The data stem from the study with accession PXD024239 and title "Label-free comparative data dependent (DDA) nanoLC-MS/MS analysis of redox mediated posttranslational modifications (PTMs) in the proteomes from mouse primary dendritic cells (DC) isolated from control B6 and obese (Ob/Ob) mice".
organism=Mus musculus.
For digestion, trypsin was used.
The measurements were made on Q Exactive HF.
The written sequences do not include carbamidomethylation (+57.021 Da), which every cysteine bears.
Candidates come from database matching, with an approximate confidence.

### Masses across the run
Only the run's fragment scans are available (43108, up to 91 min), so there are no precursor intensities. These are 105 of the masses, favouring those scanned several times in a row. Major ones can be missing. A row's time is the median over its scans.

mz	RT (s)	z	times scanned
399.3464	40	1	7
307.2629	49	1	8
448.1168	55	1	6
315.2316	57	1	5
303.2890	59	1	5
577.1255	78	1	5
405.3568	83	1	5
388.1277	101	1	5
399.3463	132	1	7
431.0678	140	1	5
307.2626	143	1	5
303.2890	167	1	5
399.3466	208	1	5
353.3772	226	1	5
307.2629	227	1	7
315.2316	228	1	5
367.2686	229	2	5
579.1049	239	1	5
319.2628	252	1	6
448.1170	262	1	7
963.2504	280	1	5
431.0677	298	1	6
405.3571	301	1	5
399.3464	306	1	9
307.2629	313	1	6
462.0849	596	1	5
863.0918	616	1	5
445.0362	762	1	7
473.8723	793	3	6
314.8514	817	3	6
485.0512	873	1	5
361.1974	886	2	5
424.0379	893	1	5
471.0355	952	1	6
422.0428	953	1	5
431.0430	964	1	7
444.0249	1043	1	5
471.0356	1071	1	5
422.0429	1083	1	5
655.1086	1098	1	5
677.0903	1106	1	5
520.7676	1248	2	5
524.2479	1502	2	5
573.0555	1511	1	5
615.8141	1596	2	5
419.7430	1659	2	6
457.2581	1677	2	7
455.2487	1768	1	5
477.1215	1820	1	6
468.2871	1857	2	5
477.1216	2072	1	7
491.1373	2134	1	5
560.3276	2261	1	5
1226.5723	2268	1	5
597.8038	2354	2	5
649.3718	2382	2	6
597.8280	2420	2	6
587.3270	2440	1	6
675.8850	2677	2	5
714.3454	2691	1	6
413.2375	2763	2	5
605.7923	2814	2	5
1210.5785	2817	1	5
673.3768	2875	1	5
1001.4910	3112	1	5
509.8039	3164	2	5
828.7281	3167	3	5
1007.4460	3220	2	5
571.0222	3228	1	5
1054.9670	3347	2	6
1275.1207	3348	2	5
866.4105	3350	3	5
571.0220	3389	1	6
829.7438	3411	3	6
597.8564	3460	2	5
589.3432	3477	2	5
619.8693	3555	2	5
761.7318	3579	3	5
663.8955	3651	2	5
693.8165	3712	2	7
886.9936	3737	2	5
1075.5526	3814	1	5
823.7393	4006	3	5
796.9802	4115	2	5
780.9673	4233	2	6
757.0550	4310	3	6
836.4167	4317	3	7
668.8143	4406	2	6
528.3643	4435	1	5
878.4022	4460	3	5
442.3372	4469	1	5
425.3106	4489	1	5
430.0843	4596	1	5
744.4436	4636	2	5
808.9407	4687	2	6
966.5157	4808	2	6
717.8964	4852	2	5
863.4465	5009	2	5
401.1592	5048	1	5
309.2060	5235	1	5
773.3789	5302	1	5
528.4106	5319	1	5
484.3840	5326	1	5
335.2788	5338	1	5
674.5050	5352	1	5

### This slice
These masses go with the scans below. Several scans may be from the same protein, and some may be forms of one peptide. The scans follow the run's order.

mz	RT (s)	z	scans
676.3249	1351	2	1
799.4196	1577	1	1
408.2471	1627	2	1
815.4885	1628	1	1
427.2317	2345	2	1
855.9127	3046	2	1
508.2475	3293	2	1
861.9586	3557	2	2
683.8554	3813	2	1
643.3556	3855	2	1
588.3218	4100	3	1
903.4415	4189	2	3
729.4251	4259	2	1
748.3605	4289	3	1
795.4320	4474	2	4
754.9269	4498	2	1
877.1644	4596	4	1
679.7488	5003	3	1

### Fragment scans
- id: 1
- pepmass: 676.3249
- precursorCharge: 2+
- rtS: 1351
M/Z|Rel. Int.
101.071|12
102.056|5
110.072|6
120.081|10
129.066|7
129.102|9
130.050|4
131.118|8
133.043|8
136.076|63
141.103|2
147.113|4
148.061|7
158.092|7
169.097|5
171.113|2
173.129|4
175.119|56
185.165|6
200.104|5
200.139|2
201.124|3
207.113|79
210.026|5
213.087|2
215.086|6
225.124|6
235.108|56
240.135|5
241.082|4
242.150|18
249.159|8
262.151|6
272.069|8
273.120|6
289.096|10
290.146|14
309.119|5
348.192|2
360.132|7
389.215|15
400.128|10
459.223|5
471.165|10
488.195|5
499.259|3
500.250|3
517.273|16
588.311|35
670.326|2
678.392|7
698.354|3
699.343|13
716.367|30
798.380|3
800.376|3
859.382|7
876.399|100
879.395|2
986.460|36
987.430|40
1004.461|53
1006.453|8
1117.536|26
First choice: AYIQCQAQVDR
Match probability: 99%
Not ruled out: n/a
Protein: Glycogen phosphorylase, brain form (Pygb, Q8CI94)
Matched peaks: 876.399 -> y7+ | 207.113 -> a2+ | 136.076 -> immonium Y | 175.119 -> y1+ | 235.108 -> b2+ | 1004.461 -> y8+ | 987.430 -> y8-NH3+ | 588.311 -> y5+ | 716.367 -> y6+ | 1117.536 -> y9+ | 242.150 -> internal IQ | 517.273 -> y4+ | 389.215 -> y3+ | 290.146 -> y2+ | 699.343 -> y6-NH3+ | 101.071 -> immonium Q | 289.096 -> internal QC | 133.043 -> immonium C(cam) | 158.092 -> y1-NH3+ | 360.132 -> internal CQA | 859.382 -> y7-NH3+ | 273.120 -> y2-NH3+ | 488.195 -> internal QCQA | 200.104 -> internal QA | 459.223 -> b4-NH3+ | 500.250 -> y4-NH3+ | 698.354 -> y6-H2O+ | 499.259 -> y4-H2O+ | 348.192 -> b3+

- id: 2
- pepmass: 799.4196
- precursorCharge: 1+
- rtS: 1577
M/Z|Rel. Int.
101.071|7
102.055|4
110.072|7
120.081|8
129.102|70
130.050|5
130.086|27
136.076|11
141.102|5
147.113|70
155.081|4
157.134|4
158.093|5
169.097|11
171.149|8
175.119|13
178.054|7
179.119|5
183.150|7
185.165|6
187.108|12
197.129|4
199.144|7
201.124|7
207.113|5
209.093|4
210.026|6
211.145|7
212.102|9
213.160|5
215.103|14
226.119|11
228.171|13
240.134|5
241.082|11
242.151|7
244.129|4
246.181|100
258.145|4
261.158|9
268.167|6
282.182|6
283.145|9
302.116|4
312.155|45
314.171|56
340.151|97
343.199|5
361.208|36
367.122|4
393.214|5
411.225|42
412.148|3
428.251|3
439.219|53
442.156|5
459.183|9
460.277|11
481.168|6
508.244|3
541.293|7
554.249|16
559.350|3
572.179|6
First choice: [Gln->pyro-Glu]-QEVVDVK
Match probability: 99%
Not ruled out: n/a
Protein: Endoplasmic reticulum aminopeptidase 1 (Erap1, Q9EQH2)
Matched peaks: 246.181 -> y2+ | 340.151 -> b3+ | 129.102 -> y1-H2O+ | 147.113 -> y1+ | 314.171 -> internal VVD | 439.219 -> b4+ | 312.155 -> a3+ | 411.225 -> a4+ | 361.208 -> y3+ | 554.249 -> b5+ | 215.103 -> internal VD | 228.171 -> y2-H2O+ | 187.108 -> internal VD-CO | 241.082 -> b2+ | 460.277 -> y4+ | 171.149 -> internal VV-CO | 101.071 -> immonium Q | 199.144 -> internal VV | 343.199 -> y3-H2O+ | 102.055 -> immonium E | 559.350 -> y5+

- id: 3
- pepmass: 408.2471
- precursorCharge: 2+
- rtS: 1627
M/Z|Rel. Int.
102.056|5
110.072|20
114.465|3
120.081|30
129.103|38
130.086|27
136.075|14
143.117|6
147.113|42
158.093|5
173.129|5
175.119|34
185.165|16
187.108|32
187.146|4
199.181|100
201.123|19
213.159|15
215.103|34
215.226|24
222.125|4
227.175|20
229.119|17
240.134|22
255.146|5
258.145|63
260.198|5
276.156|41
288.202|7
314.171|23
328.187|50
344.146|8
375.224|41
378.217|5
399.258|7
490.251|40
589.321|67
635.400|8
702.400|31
First choice: ILVDVEK
Match probability: 99%
Not ruled out: n/a
Protein: Glycogen phosphorylase, brain form (Pygb, Q8CI94)
Matched peaks: 199.181 -> a2+ | 589.321 -> y5+ | 258.145 -> y2-H2O+ | 328.187 -> internal LVD | 147.113 -> y1+ | 276.156 -> y2+ | 375.224 -> y3+ | 490.251 -> y4+ | 129.103 -> y1-H2O+ | 215.103 -> internal VD | 187.108 -> internal VD-CO | 702.400 -> y6+ | 130.086 -> y1-NH3+ | 314.171 -> internal VDV | 227.175 -> b2+ | 201.123 -> internal VE-CO | 229.119 -> internal VE | 185.165 -> internal LV-CO | 213.159 -> internal LV | 344.146 -> internal DVE | 102.056 -> immonium E

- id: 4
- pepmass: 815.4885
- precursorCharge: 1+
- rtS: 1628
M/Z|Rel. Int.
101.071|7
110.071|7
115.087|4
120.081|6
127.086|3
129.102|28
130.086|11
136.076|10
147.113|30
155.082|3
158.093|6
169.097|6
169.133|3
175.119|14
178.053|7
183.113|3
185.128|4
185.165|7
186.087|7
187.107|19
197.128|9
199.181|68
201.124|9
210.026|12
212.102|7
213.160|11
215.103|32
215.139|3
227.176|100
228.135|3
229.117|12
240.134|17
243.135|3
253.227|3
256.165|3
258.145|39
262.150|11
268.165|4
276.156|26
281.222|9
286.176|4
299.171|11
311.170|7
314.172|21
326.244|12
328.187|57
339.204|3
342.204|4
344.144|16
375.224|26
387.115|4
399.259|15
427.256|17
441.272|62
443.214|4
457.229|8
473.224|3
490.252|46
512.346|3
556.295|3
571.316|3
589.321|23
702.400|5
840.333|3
Same neutral mass as scan 3, in a different charge state and at about the same time. Shared peaks include that scan's b2+, y1+, y2+, y3+, y4+, y5+ and y6+.
First choice: ILVDVEK
Match probability: 99%
Not ruled out: n/a
Protein: Glycogen phosphorylase, brain form (Pygb, Q8CI94)
Matched peaks: 227.176 -> b2+ | 199.181 -> a2+ | 441.272 -> b4+ | 328.187 -> internal LVD | 490.252 -> y4+ | 258.145 -> y2-H2O+ | 215.103 -> internal VD | 147.113 -> y1+ | 129.102 -> y1-H2O+ | 276.156 -> y2+ | 375.224 -> y3+ | 589.321 -> y5+ | 314.172 -> internal VDV | 187.107 -> internal VD-CO | 427.256 -> internal LVDV | 344.144 -> internal DVE | 229.117 -> internal VE | 326.244 -> b3+ | 213.160 -> internal LV | 201.124 -> internal VE-CO | 185.165 -> internal LV-CO | 702.400 -> y6+ | 443.214 -> internal VDVE | 473.224 -> y4-NH3+

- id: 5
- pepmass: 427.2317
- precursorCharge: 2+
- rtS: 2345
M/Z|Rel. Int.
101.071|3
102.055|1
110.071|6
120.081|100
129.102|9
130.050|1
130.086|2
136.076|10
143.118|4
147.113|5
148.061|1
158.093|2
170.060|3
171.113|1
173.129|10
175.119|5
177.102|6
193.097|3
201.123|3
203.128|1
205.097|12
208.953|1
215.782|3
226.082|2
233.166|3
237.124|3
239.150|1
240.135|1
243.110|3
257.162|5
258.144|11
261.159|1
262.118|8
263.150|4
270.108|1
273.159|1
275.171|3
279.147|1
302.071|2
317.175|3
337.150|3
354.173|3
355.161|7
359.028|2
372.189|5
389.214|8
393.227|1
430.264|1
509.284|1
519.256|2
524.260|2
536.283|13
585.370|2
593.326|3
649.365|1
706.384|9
First choice: FGIFNQK
Match probability: 99%
Not ruled out: n/a
Protein: Glycogen phosphorylase, brain form (Pygb, Q8CI94) (or a close relative)
Matched peaks: 120.081 -> immonium F | 536.283 -> y4+ | 205.097 -> b2+ | 258.144 -> y2-NH3+ | 706.384 -> y6+ | 129.102 -> y1-H2O+ | 262.118 -> internal FN | 389.214 -> y3+ | 177.102 -> a2+ | 372.189 -> y3-NH3+ | 147.113 -> y1+ | 257.162 -> y2-H2O+ | 143.118 -> internal GI-CO | 243.110 -> internal NQ | 233.166 -> internal IF-CO | 275.171 -> y2+ | 101.071 -> immonium Q | 130.086 -> y1-NH3+ | 519.256 -> y4-NH3+ | 261.159 -> internal IF | 649.365 -> y5+ | 171.113 -> internal GI

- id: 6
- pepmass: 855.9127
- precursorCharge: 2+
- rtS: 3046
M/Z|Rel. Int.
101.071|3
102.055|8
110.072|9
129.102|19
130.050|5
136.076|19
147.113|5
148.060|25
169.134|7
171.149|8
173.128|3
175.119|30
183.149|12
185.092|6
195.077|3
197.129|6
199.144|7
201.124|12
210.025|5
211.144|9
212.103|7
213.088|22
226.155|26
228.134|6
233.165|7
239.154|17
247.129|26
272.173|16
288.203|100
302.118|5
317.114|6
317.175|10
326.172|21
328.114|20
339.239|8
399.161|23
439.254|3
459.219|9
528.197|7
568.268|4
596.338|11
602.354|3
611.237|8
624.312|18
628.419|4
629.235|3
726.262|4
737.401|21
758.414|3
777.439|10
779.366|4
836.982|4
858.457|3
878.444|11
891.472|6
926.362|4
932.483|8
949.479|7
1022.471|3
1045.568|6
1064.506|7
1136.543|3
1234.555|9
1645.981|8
First choice: LPKPWDPDDAETVVE
Match probability: 99%
Not ruled out: n/a
Protein: Ubiquitin-like modifier-activating enzyme 7 (Uba7, Q9DBK7)
Matched peaks: 247.129 -> y2+ | 148.060 -> y1+ | 737.401 -> b6+ | 183.149 -> a2+ | 211.144 -> b2+ | 339.239 -> b3+ | 102.055 -> immonium E | 949.479 -> b8+ | 1064.506 -> b9+ | 130.050 -> y1-H2O+

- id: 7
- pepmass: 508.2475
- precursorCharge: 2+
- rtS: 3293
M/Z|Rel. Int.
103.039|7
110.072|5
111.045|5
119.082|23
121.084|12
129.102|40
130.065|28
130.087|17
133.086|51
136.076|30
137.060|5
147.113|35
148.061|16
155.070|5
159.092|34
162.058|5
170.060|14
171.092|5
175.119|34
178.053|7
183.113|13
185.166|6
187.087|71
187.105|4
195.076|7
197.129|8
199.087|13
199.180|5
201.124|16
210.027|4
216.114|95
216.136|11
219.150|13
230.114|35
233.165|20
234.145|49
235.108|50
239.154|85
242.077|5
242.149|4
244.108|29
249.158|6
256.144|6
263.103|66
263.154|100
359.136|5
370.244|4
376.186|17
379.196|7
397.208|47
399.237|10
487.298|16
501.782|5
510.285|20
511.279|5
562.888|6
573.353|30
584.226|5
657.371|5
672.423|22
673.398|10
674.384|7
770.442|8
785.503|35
First choice: GWDFLYSK
Match probability: 99%
Not ruled out: n/a
Protein: Endoplasmic reticulum aminopeptidase 1 (Erap1, Q9EQH2)
Matched peaks: 216.114 -> a2+ | 234.145 -> y2+ | 397.208 -> y3+ | 129.102 -> y1-H2O+ | 147.113 -> y1+ | 159.092 -> immonium W | 136.076 -> immonium Y | 244.108 -> b2+ | 510.285 -> y4+ | 130.087 -> y1-NH3+ | 376.186 -> internal DFL | 216.136 -> y2-H2O+ | 379.196 -> y3-H2O+ | 359.136 -> b3+

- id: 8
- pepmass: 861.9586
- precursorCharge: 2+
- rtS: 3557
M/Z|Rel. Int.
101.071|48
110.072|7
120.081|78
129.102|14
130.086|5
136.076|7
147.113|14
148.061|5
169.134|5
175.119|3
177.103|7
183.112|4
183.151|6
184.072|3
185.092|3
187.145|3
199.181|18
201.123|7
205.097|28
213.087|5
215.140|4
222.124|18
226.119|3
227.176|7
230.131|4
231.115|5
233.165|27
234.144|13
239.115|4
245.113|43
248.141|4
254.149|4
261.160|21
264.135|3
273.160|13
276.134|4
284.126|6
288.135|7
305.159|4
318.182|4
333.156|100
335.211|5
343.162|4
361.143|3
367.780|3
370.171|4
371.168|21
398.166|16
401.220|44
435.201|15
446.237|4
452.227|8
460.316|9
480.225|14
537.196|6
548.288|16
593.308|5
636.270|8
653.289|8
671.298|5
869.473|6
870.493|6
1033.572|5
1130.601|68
First choice: FGQFLPDANSSVLLSK
Match probability: 99%
Not ruled out: n/a
Protein: Paired amphipathic helix protein Sin3a (Sin3a, Q60520)
Matched peaks: 333.156 -> b3+ | 120.081 -> immonium F | 1130.601 -> y11+ | 101.071 -> immonium Q | 205.097 -> b2+ | 233.165 -> internal FL-CO | 261.160 -> internal FL | 199.181 -> internal LL-CO | 398.166 -> internal PDAN | 147.113 -> y1+ | 480.225 -> b4+ | 129.102 -> y1-H2O+ | 234.144 -> y2+ | 460.316 -> y4+ | 452.227 -> a4+ | 177.103 -> a2+ | 201.123 -> internal LS | 227.176 -> internal LL | 284.126 -> internal PDA | 213.087 -> internal PD | 130.086 -> y1-NH3+ | 593.308 -> b5+ | 305.159 -> a3+ | 248.141 -> internal QF-CO | 276.134 -> internal QF | 446.237 -> internal GQFL | 183.112 -> internal LS-H2O | 185.092 -> internal PD-CO

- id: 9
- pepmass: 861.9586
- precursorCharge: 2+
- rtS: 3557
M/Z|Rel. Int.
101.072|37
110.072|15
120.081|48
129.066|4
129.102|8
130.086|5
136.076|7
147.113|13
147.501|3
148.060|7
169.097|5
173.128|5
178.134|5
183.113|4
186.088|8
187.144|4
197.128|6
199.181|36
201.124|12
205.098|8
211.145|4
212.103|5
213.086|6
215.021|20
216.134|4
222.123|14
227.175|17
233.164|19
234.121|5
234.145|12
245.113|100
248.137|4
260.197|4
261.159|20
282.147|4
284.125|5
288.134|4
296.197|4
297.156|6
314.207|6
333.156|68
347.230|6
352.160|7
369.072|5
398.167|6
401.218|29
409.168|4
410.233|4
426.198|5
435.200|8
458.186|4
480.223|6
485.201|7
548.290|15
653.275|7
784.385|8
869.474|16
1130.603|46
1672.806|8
Same precursor as scan 8 and at about the same time. Shared peaks include that scan's b2+, b3+, b4+, y1+, y2+ and y11+.
First choice: FGQFLPDANSSVLLSK
Match probability: 90%
Not ruled out: n/a
Protein: Paired amphipathic helix protein Sin3a (Sin3a, Q60520)
Matched peaks: 333.156 -> b3+ | 120.081 -> immonium F | 1130.603 -> y11+ | 101.072 -> immonium Q | 147.113 -> y1+ | 234.145 -> y2+ | 129.102 -> y1-H2O+ | 205.098 -> b2+ | 485.201 -> internal PDANS | 314.207 -> internal LLS | 398.167 -> internal PDAN | 480.223 -> b4+ | 347.230 -> y3+ | 130.086 -> y1-NH3+ | 284.125 -> internal PDA | 296.197 -> internal LLS-H2O | 216.134 -> y2-H2O+

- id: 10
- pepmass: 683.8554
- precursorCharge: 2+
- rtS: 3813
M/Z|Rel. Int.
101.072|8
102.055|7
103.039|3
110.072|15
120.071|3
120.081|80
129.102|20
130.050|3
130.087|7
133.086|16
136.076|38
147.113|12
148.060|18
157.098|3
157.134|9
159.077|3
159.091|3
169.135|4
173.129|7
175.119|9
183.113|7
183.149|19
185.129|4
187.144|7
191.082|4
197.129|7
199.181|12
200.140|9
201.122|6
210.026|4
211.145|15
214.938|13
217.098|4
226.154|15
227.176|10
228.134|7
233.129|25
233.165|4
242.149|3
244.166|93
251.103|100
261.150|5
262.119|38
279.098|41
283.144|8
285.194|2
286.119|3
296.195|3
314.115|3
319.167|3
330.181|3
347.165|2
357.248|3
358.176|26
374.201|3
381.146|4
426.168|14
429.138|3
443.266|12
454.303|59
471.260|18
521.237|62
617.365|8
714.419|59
First choice: DYFNIPYPLPK
Match probability: 99%
Not ruled out: n/a
Protein: Endoplasmic reticulum aminopeptidase 1 (Erap1, Q9EQH2)
Matched peaks: 251.103 -> a2+ | 244.166 -> y2+ | 120.081 -> immonium F | 454.303 -> y4+ | 714.419 -> y6+ | 279.098 -> b2+ | 136.076 -> immonium Y | 262.119 -> internal FN | 358.176 -> internal PYP | 129.102 -> y1-H2O+ | 183.149 -> internal IP-CO | 471.260 -> internal IPYP | 226.154 -> y2-H2O+ | 211.145 -> internal IP | 426.168 -> b3+ | 147.113 -> y1+ | 200.140 -> internal NI-CO | 617.365 -> y5+ | 130.087 -> y1-NH3+ | 228.134 -> internal NI | 357.248 -> y3+

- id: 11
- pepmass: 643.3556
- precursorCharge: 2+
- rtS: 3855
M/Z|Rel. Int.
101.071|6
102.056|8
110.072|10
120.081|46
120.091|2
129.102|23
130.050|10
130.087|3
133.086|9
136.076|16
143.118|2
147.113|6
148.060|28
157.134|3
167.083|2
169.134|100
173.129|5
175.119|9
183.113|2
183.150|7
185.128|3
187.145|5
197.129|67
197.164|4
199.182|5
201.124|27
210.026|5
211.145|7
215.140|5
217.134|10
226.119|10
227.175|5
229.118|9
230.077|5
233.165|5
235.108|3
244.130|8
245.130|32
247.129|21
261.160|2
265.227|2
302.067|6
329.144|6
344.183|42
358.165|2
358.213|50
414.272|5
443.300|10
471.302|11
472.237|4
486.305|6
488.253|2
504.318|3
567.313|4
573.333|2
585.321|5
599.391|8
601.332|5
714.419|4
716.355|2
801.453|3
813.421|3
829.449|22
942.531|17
First choice: DLDKPFLLPVE
Match probability: 99%
Not ruled out: n/a
Protein: Elongation factor Tu, mitochondrial (Tufm, Q8BFR5)
Matched peaks: 358.213 -> internal PFL | 120.081 -> immonium F | 344.183 -> y3+ | 148.060 -> y1+ | 201.124 -> a2+ | 829.449 -> b7+ | 247.129 -> y2+ | 942.531 -> b8+ | 130.050 -> y1-H2O+ | 229.118 -> b2+ | 102.056 -> immonium E | 486.305 -> internal KPFL | 472.237 -> b4+ | 801.453 -> a7+ | 716.355 -> b6+ | 488.253 -> internal DKPF

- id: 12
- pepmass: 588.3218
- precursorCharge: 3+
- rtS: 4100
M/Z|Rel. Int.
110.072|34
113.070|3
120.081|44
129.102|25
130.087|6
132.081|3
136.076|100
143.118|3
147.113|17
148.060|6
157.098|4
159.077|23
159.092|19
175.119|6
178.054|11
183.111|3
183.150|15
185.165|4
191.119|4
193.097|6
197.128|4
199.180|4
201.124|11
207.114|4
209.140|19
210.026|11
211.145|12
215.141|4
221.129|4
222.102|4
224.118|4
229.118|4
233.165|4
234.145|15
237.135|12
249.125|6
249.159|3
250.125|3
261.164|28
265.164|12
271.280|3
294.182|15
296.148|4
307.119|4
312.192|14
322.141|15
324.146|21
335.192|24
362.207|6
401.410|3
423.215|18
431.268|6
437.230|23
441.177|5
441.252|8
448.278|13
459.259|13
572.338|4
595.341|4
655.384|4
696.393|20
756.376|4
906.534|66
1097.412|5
First choice: TGYLWHVPLTFITSK
Match probability: 99%
Not ruled out: n/a
Protein: Endoplasmic reticulum aminopeptidase 1 (Erap1, Q9EQH2)
Matched peaks: 136.076 -> immonium Y | 906.534 -> y8+ | 120.081 -> immonium F | 110.072 -> immonium H | 129.102 -> y1-H2O+ | 335.192 -> y3+ | 437.230 -> internal LWH | 159.077 -> b2+ | 324.146 -> internal WH | 696.393 -> y6+ | 159.092 -> y3-H2O++ | 209.140 -> internal HV-CO | 423.215 -> internal WHV | 147.113 -> y1+ | 294.182 -> internal PLT-H2O | 183.150 -> internal PL-CO | 234.145 -> y2+ | 322.141 -> b3+ | 312.192 -> internal PLT | 459.259 -> internal PLTF | 448.278 -> y4+ | 237.135 -> internal HV | 211.145 -> internal PL | 130.087 -> y1-NH3+ | 249.125 -> internal TF | 362.207 -> internal LTF | 595.341 -> y5+ | 215.141 -> internal LT | 221.129 -> internal TF-CO | 197.128 -> internal VP | 296.148 -> internal WH-CO

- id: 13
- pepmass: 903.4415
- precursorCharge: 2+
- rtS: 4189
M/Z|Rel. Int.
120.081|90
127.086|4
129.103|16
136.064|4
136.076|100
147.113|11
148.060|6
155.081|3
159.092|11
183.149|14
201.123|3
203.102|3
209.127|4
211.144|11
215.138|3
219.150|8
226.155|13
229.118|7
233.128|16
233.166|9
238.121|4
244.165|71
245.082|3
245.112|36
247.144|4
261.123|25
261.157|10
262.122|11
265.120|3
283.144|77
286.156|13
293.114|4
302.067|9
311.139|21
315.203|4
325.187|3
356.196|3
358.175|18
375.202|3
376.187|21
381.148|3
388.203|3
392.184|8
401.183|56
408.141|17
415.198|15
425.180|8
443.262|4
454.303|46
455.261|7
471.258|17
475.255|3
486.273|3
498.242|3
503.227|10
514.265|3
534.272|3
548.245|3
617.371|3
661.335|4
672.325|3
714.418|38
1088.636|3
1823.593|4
Against scan 10, this peptide measures about 439.17 Da heavier. Shared peaks include that scan's y1+, y2+, y4+, y5+ and y6+.
First choice: FYEDYFNIPYPLPK
Match probability: 65%
Not ruled out: n/a
Protein: Endoplasmic reticulum aminopeptidase 1 (Erap1, Q9EQH2), if the peptide is right
Matched peaks: 136.076 -> immonium Y | 120.081 -> immonium F | 283.144 -> a2+ | 244.165 -> y2+ | 454.303 -> y4+ | 714.418 -> y6+ | 261.123 -> internal PY | 311.139 -> b2+ | 358.175 -> internal PYP | 471.258 -> internal IPYP | 408.141 -> internal YED | 233.128 -> internal PY-CO | 129.103 -> y1-H2O+ | 183.149 -> internal IP-CO | 226.155 -> y2-H2O+ | 211.144 -> internal IP | 147.113 -> y1+ | 425.180 -> internal YFN | 293.114 -> internal YE | 265.120 -> internal YE-CO | 617.371 -> y5+ | 325.187 -> internal NIP | 375.202 -> internal FNI

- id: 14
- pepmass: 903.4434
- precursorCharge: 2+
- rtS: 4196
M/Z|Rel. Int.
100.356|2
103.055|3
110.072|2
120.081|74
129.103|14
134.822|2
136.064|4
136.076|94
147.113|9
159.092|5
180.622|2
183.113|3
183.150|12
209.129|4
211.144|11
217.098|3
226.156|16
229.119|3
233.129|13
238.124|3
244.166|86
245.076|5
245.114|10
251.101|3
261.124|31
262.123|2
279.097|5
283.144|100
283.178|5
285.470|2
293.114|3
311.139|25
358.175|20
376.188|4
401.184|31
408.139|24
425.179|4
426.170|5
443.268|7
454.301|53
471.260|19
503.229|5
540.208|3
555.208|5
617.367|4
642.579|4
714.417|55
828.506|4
Against scan 10, the neutral mass is about 439.18 Da heavier. The peaks in common include scan 10's y1+, y2+, y4+, y5+ and y6+.
First choice: FYEDYFNIPYPLPK
Match probability: 99%
Not ruled out: n/a
Protein: Endoplasmic reticulum aminopeptidase 1 (Erap1, Q9EQH2)
Matched peaks: 283.144 -> a2+ | 136.076 -> immonium Y | 244.166 -> y2+ | 120.081 -> immonium F | 714.417 -> y6+ | 454.301 -> y4+ | 261.124 -> internal PY | 311.139 -> b2+ | 408.139 -> internal YED | 358.175 -> internal PYP | 471.260 -> internal IPYP | 226.156 -> y2-H2O+ | 129.103 -> y1-H2O+ | 233.129 -> internal PY-CO | 183.150 -> internal IP-CO | 211.144 -> internal IP | 147.113 -> y1+ | 555.208 -> b4+ | 279.097 -> internal DY | 245.076 -> internal ED | 425.179 -> internal YFN | 617.367 -> y5+ | 540.208 -> internal DYFN | 251.101 -> internal DY-CO | 293.114 -> internal YE

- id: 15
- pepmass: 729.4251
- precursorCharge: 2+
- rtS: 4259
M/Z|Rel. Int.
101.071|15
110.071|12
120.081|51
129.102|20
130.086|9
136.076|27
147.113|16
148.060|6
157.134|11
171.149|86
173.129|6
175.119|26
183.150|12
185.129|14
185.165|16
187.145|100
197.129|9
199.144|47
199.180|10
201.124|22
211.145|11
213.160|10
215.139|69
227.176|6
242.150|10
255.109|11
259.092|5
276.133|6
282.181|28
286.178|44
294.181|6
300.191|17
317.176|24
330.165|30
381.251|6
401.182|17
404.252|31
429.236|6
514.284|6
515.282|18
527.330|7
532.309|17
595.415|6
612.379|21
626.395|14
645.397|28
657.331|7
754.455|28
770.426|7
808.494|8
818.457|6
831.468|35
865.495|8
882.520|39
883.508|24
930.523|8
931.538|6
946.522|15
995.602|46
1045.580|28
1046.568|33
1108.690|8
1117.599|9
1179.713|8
First choice: TLALLQQVM[Oxidation]GVLR
Match probability: 40%
Not ruled out: n/a
Protein: Ubiquitin-like modifier-activating enzyme 7 (Uba7, Q9DBK7), if the peptide is right
Matched peaks: 187.145 -> a2+ | 215.139 -> b2+ | 995.602 -> y9-CH4SO+ | 286.178 -> b3+ | 882.520 -> y8-CH4SO+ | 754.455 -> y7-CH4SO+ | 175.119 -> y1+ | 101.071 -> immonium Q | 946.522 -> y8+ | 626.395 -> y6-CH4SO+ | 197.129 -> b2-H2O+ | 1108.690 -> y10-CH4SO+ | 527.330 -> y5-CH4SO+ | 818.457 -> y7+ | 381.251 -> b4-H2O+

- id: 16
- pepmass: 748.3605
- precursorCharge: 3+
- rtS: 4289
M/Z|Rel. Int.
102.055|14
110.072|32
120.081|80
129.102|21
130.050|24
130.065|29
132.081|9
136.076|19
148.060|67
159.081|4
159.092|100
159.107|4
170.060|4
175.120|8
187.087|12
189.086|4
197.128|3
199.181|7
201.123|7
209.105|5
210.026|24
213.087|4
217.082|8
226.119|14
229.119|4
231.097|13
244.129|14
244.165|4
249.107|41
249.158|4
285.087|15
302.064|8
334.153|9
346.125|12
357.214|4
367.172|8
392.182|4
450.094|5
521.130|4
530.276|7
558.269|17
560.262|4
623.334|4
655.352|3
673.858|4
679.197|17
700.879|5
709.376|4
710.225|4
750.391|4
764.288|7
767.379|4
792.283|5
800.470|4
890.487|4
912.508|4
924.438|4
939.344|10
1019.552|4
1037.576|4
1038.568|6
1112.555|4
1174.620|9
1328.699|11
First choice: KDLYLASVFHATAFEWDTE
Match probability: 99%
Not ruled out: n/a
Protein: Serpin H1 (Serpinh1, P19324)
Matched peaks: 159.092 -> immonium W | 120.081 -> immonium F | 148.060 -> y1+ | 249.107 -> y2+ | 110.072 -> immonium H | 130.050 -> y1-H2O+ | 136.076 -> immonium Y | 244.129 -> b2+ | 226.119 -> b2-H2O+ | 102.055 -> immonium E | 231.097 -> y2-H2O+ | 346.125 -> y3-H2O+ | 1328.699 -> b12-H2O+ | 1174.620 -> b10+ | 217.082 -> internal DT | 201.123 -> internal DL-CO | 623.334 -> b11++ | 189.086 -> internal DT-CO | 229.119 -> internal DL | 392.182 -> internal DLY | 709.376 -> b13++ | 1037.576 -> b9+ | 673.858 -> b12++ | 890.487 -> b8+ | 357.214 -> b3+ | 1019.552 -> b9-H2O+

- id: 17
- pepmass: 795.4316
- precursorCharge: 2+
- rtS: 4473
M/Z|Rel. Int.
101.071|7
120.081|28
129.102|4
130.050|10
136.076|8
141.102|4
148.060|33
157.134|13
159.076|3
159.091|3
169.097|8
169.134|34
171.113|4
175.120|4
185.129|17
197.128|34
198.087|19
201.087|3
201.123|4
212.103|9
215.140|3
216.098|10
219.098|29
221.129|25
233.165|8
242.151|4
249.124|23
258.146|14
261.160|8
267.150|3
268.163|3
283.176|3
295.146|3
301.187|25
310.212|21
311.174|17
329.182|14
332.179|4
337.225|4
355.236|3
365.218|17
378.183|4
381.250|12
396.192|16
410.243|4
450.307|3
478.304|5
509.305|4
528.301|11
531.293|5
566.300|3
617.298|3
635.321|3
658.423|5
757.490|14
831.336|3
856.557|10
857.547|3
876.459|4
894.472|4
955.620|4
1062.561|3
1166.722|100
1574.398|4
First choice: TFFLQSGLPAPVLAE
Match probability: 99%
Not ruled out: n/a
Protein: Intersectin-2 (Itsn2, Q9Z0R6)
Matched peaks: 148.060 -> y1+ | 219.098 -> y2+ | 120.081 -> immonium F | 221.129 -> a2+ | 249.124 -> b2+ | 310.212 -> internal PVL | 311.174 -> internal LQS-H2O | 365.218 -> internal PAPV | 396.192 -> b3+ | 258.146 -> internal SGL | 329.182 -> internal LQS | 381.250 -> internal APVL | 528.301 -> y5+ | 130.050 -> y1-H2O+ | 101.071 -> immonium Q | 478.304 -> internal PAPVL | 876.459 -> b8-H2O+ | 332.179 -> y3+ | 894.472 -> b8+ | 378.183 -> b3-H2O+ | 1062.561 -> b10+ | 201.087 -> y2-H2O+ | 268.163 -> internal GLP

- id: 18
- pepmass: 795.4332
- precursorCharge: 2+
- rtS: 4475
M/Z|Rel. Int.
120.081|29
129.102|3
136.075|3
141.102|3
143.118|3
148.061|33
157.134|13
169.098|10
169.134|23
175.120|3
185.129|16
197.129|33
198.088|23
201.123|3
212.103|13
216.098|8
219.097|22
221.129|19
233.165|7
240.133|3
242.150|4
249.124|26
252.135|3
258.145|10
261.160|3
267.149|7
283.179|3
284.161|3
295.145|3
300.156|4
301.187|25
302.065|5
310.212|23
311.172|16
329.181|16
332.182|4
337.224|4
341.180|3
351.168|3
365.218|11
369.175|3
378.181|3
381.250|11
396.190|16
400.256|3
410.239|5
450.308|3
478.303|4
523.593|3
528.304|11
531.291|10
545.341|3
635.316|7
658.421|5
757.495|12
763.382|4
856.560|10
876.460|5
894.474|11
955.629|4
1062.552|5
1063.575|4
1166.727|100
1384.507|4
Same precursor as scan 17 and at about the same time. Shared peaks include scan 17's b2+, b3+, b8+, b10+, y1+, y2+, y3+ and y5+.
First choice: TFFLQSGLPAPVLAE
Match probability: 99%
Not ruled out: n/a
Protein: Intersectin-2 (Itsn2, Q9Z0R6)
Matched peaks: 148.061 -> y1+ | 120.081 -> immonium F | 249.124 -> b2+ | 310.212 -> internal PVL | 219.097 -> y2+ | 221.129 -> a2+ | 311.172 -> internal LQS-H2O | 329.181 -> internal LQS | 396.190 -> b3+ | 894.474 -> b8+ | 365.218 -> internal PAPV | 528.304 -> y5+ | 381.250 -> internal APVL | 258.145 -> internal SGL | 1062.552 -> b10+ | 876.460 -> b8-H2O+ | 478.303 -> internal PAPVL | 763.382 -> b7-H2O+ | 332.182 -> y3+ | 1063.575 -> y11-H2O+ | 240.133 -> internal SGL-H2O | 378.181 -> b3-H2O+

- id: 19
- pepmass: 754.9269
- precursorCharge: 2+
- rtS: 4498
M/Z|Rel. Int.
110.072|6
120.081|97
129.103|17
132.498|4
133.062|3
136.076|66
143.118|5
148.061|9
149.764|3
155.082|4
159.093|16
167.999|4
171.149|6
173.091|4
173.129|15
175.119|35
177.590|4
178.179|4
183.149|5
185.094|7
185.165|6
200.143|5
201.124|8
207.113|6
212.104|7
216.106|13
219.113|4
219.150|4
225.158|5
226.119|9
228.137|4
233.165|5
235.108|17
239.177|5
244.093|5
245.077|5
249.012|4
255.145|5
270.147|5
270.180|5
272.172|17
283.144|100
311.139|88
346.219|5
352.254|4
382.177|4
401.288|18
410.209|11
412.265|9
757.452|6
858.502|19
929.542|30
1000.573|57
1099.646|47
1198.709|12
First choice: YFVVAATLQDIIR
Match probability: 99%
Not ruled out: n/a
Protein: Glycogen phosphorylase, brain form (Pygb, Q8CI94) (or a close relative)
Matched peaks: 283.144 -> a2+ | 120.081 -> immonium F | 311.139 -> b2+ | 136.076 -> immonium Y | 1000.573 -> y9+ | 1099.646 -> y10+ | 175.119 -> y1+ | 929.542 -> y8+ | 858.502 -> y7+ | 401.288 -> y3+ | 1198.709 -> y11+ | 410.209 -> b3+ | 757.452 -> y6+ | 244.093 -> internal QD | 270.180 -> internal VVA | 155.082 -> internal AT-H2O | 173.091 -> internal AT

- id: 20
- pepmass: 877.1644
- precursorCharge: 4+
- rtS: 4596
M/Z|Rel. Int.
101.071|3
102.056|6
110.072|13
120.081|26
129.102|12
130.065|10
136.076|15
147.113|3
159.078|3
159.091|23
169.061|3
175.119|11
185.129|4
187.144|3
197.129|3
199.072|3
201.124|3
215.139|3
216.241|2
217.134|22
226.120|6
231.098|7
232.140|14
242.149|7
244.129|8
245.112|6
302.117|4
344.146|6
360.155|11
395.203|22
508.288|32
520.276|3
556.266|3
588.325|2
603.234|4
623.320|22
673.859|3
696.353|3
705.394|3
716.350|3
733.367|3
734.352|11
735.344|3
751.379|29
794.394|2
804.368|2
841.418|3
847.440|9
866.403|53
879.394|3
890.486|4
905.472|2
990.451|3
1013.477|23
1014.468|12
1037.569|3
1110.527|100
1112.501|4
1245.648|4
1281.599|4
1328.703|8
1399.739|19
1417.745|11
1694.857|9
Relative to scan 16, this peptide measures about 1262.57 Da heavier. Shared peaks include that scan's b2+, b8+, b9+ and b12++.
First choice: KDLYLASVFHATAFEWDTEGNPFDQDIYGR
Match probability: 99%
Not ruled out: n/a
Protein: Serpin H1 (Serpinh1, P19324)
Matched peaks: 1110.527 -> y9+ | 866.403 -> y7+ | 508.288 -> y4+ | 751.379 -> y6+ | 120.081 -> immonium F | 1013.477 -> y8+ | 159.091 -> immonium W | 395.203 -> y3+ | 623.320 -> y5+ | 1399.739 -> b13-H2O+ | 136.076 -> immonium Y | 232.140 -> y2+ | 110.072 -> immonium H | 1417.745 -> b13+ | 734.352 -> y6-NH3+ | 175.119 -> y1+ | 360.155 -> internal PFD | 847.440 -> b15++ | 244.129 -> b2+ | 1328.703 -> b12-H2O+ | 231.098 -> internal TE | 102.056 -> immonium E | 226.120 -> b2-H2O+ | 1281.599 -> y11+ | 302.117 -> internal WD | 1245.648 -> b11+ | 890.486 -> b8+ | 185.129 -> internal LA | 673.859 -> b12++ | 159.078 -> internal AS | 1037.569 -> b9+ | 520.276 -> b4+ | 101.071 -> immonium Q | 733.367 -> y6-H2O+

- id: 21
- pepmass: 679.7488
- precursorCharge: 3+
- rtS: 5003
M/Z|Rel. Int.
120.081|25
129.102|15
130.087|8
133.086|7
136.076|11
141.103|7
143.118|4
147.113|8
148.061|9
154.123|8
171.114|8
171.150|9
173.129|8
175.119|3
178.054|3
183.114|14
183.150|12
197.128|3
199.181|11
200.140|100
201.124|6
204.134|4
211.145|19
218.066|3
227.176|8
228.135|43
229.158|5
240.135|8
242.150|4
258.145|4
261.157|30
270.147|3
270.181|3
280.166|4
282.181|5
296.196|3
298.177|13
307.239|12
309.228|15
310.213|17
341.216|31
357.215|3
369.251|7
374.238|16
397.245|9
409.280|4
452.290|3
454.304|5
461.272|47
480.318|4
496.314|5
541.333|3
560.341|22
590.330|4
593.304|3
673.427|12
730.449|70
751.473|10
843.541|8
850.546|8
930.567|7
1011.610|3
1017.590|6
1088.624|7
First choice: NILLSPLVVASSLGLVSLGGK
Match probability: 99%
Not ruled out: n/a
Protein: Serpin H1 (Serpinh1, P19324)
Matched peaks: 200.140 -> a2+ | 730.449 -> y8+ | 461.272 -> y5+ | 228.135 -> b2+ | 341.216 -> b3+ | 261.157 -> y3+ | 560.341 -> y6+ | 211.145 -> internal PL | 310.213 -> internal PLV | 374.238 -> y4+ | 129.102 -> y1-H2O+ | 183.114 -> internal LS-H2O | 298.177 -> internal LSP | 673.427 -> y7+ | 183.150 -> internal PL-CO | 199.181 -> internal IL-CO | 751.473 -> b7+ | 397.245 -> internal SPLV | 227.176 -> internal IL | 850.546 -> b8+ | 843.541 -> y9+ | 240.135 -> internal VAS-H2O | 147.113 -> y1+ | 173.129 -> internal LS-CO | 171.114 -> internal VA | 130.087 -> y1-NH3+ | 930.567 -> y10+ | 1088.624 -> y12+ | 1017.590 -> y11+ | 201.124 -> internal LS | 454.304 -> b4+ | 280.166 -> internal LSP-H2O | 409.280 -> internal PLVV | 258.145 -> internal VAS | 204.134 -> y2+ | 480.318 -> internal PLVVA | 143.118 -> internal VA-CO | 541.333 -> b5+ | 357.215 -> y4-NH3+ | 270.181 -> internal VVA

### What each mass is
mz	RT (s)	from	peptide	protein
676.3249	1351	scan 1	AYIQCQAQVDR	Pygb
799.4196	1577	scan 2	[Gln->pyro-Glu]-QEVVDVK	Erap1
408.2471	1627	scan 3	ILVDVEK	Pygb
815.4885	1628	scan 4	ILVDVEK	Pygb
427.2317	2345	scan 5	FGIFNQK	Pygb (or a close relative)
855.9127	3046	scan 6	LPKPWDPDDAETVVE	Uba7
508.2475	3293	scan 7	GWDFLYSK	Erap1
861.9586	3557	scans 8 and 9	FGQFLPDANSSVLLSK	Sin3a
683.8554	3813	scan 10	DYFNIPYPLPK	Erap1
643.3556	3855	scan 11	DLDKPFLLPVE	Tufm
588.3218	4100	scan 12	TGYLWHVPLTFITSK	Erap1
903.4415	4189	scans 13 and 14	FYEDYFNIPYPLPK	Erap1
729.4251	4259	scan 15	TLALLQQVM[Oxidation]GVLR (only a guess)	Uba7, if the peptide is right
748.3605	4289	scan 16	KDLYLASVFHATAFEWDTE	Serpinh1
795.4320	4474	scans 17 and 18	TFFLQSGLPAPVLAE	Itsn2
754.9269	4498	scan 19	YFVVAATLQDIIR	Pygb (or a close relative)
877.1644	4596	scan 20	KDLYLASVFHATAFEWDTEGNPFDQDIYGR	Serpinh1
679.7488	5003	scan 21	NILLSPLVVASSLGLVSLGGK	Serpinh1

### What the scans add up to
- Scans 1, 3, 4, 5 and 19: 4 peptides of Glycogen phosphorylase, brain form (Pygb, Q8CI94). These scans cover residues 164-170, 298-310, 353-359 and 780-790 of its 843 residues. 2 of the peptides could also come from a close relative.
- Scans 2, 7, 10, 12 and 14: 5 peptides of Endoplasmic reticulum aminopeptidase 1 (Erap1, Q9EQH2). These scans cover residues 281-294, 501-507, 548-562 and 770-777 of its 930 residues. Scan 13 may belong here too.
- Scans 16, 20 and 21: 3 peptides of Serpin H1 (Serpinh1, P19324). These scans cover residues 65-85 and 343-372 of its 417 residues.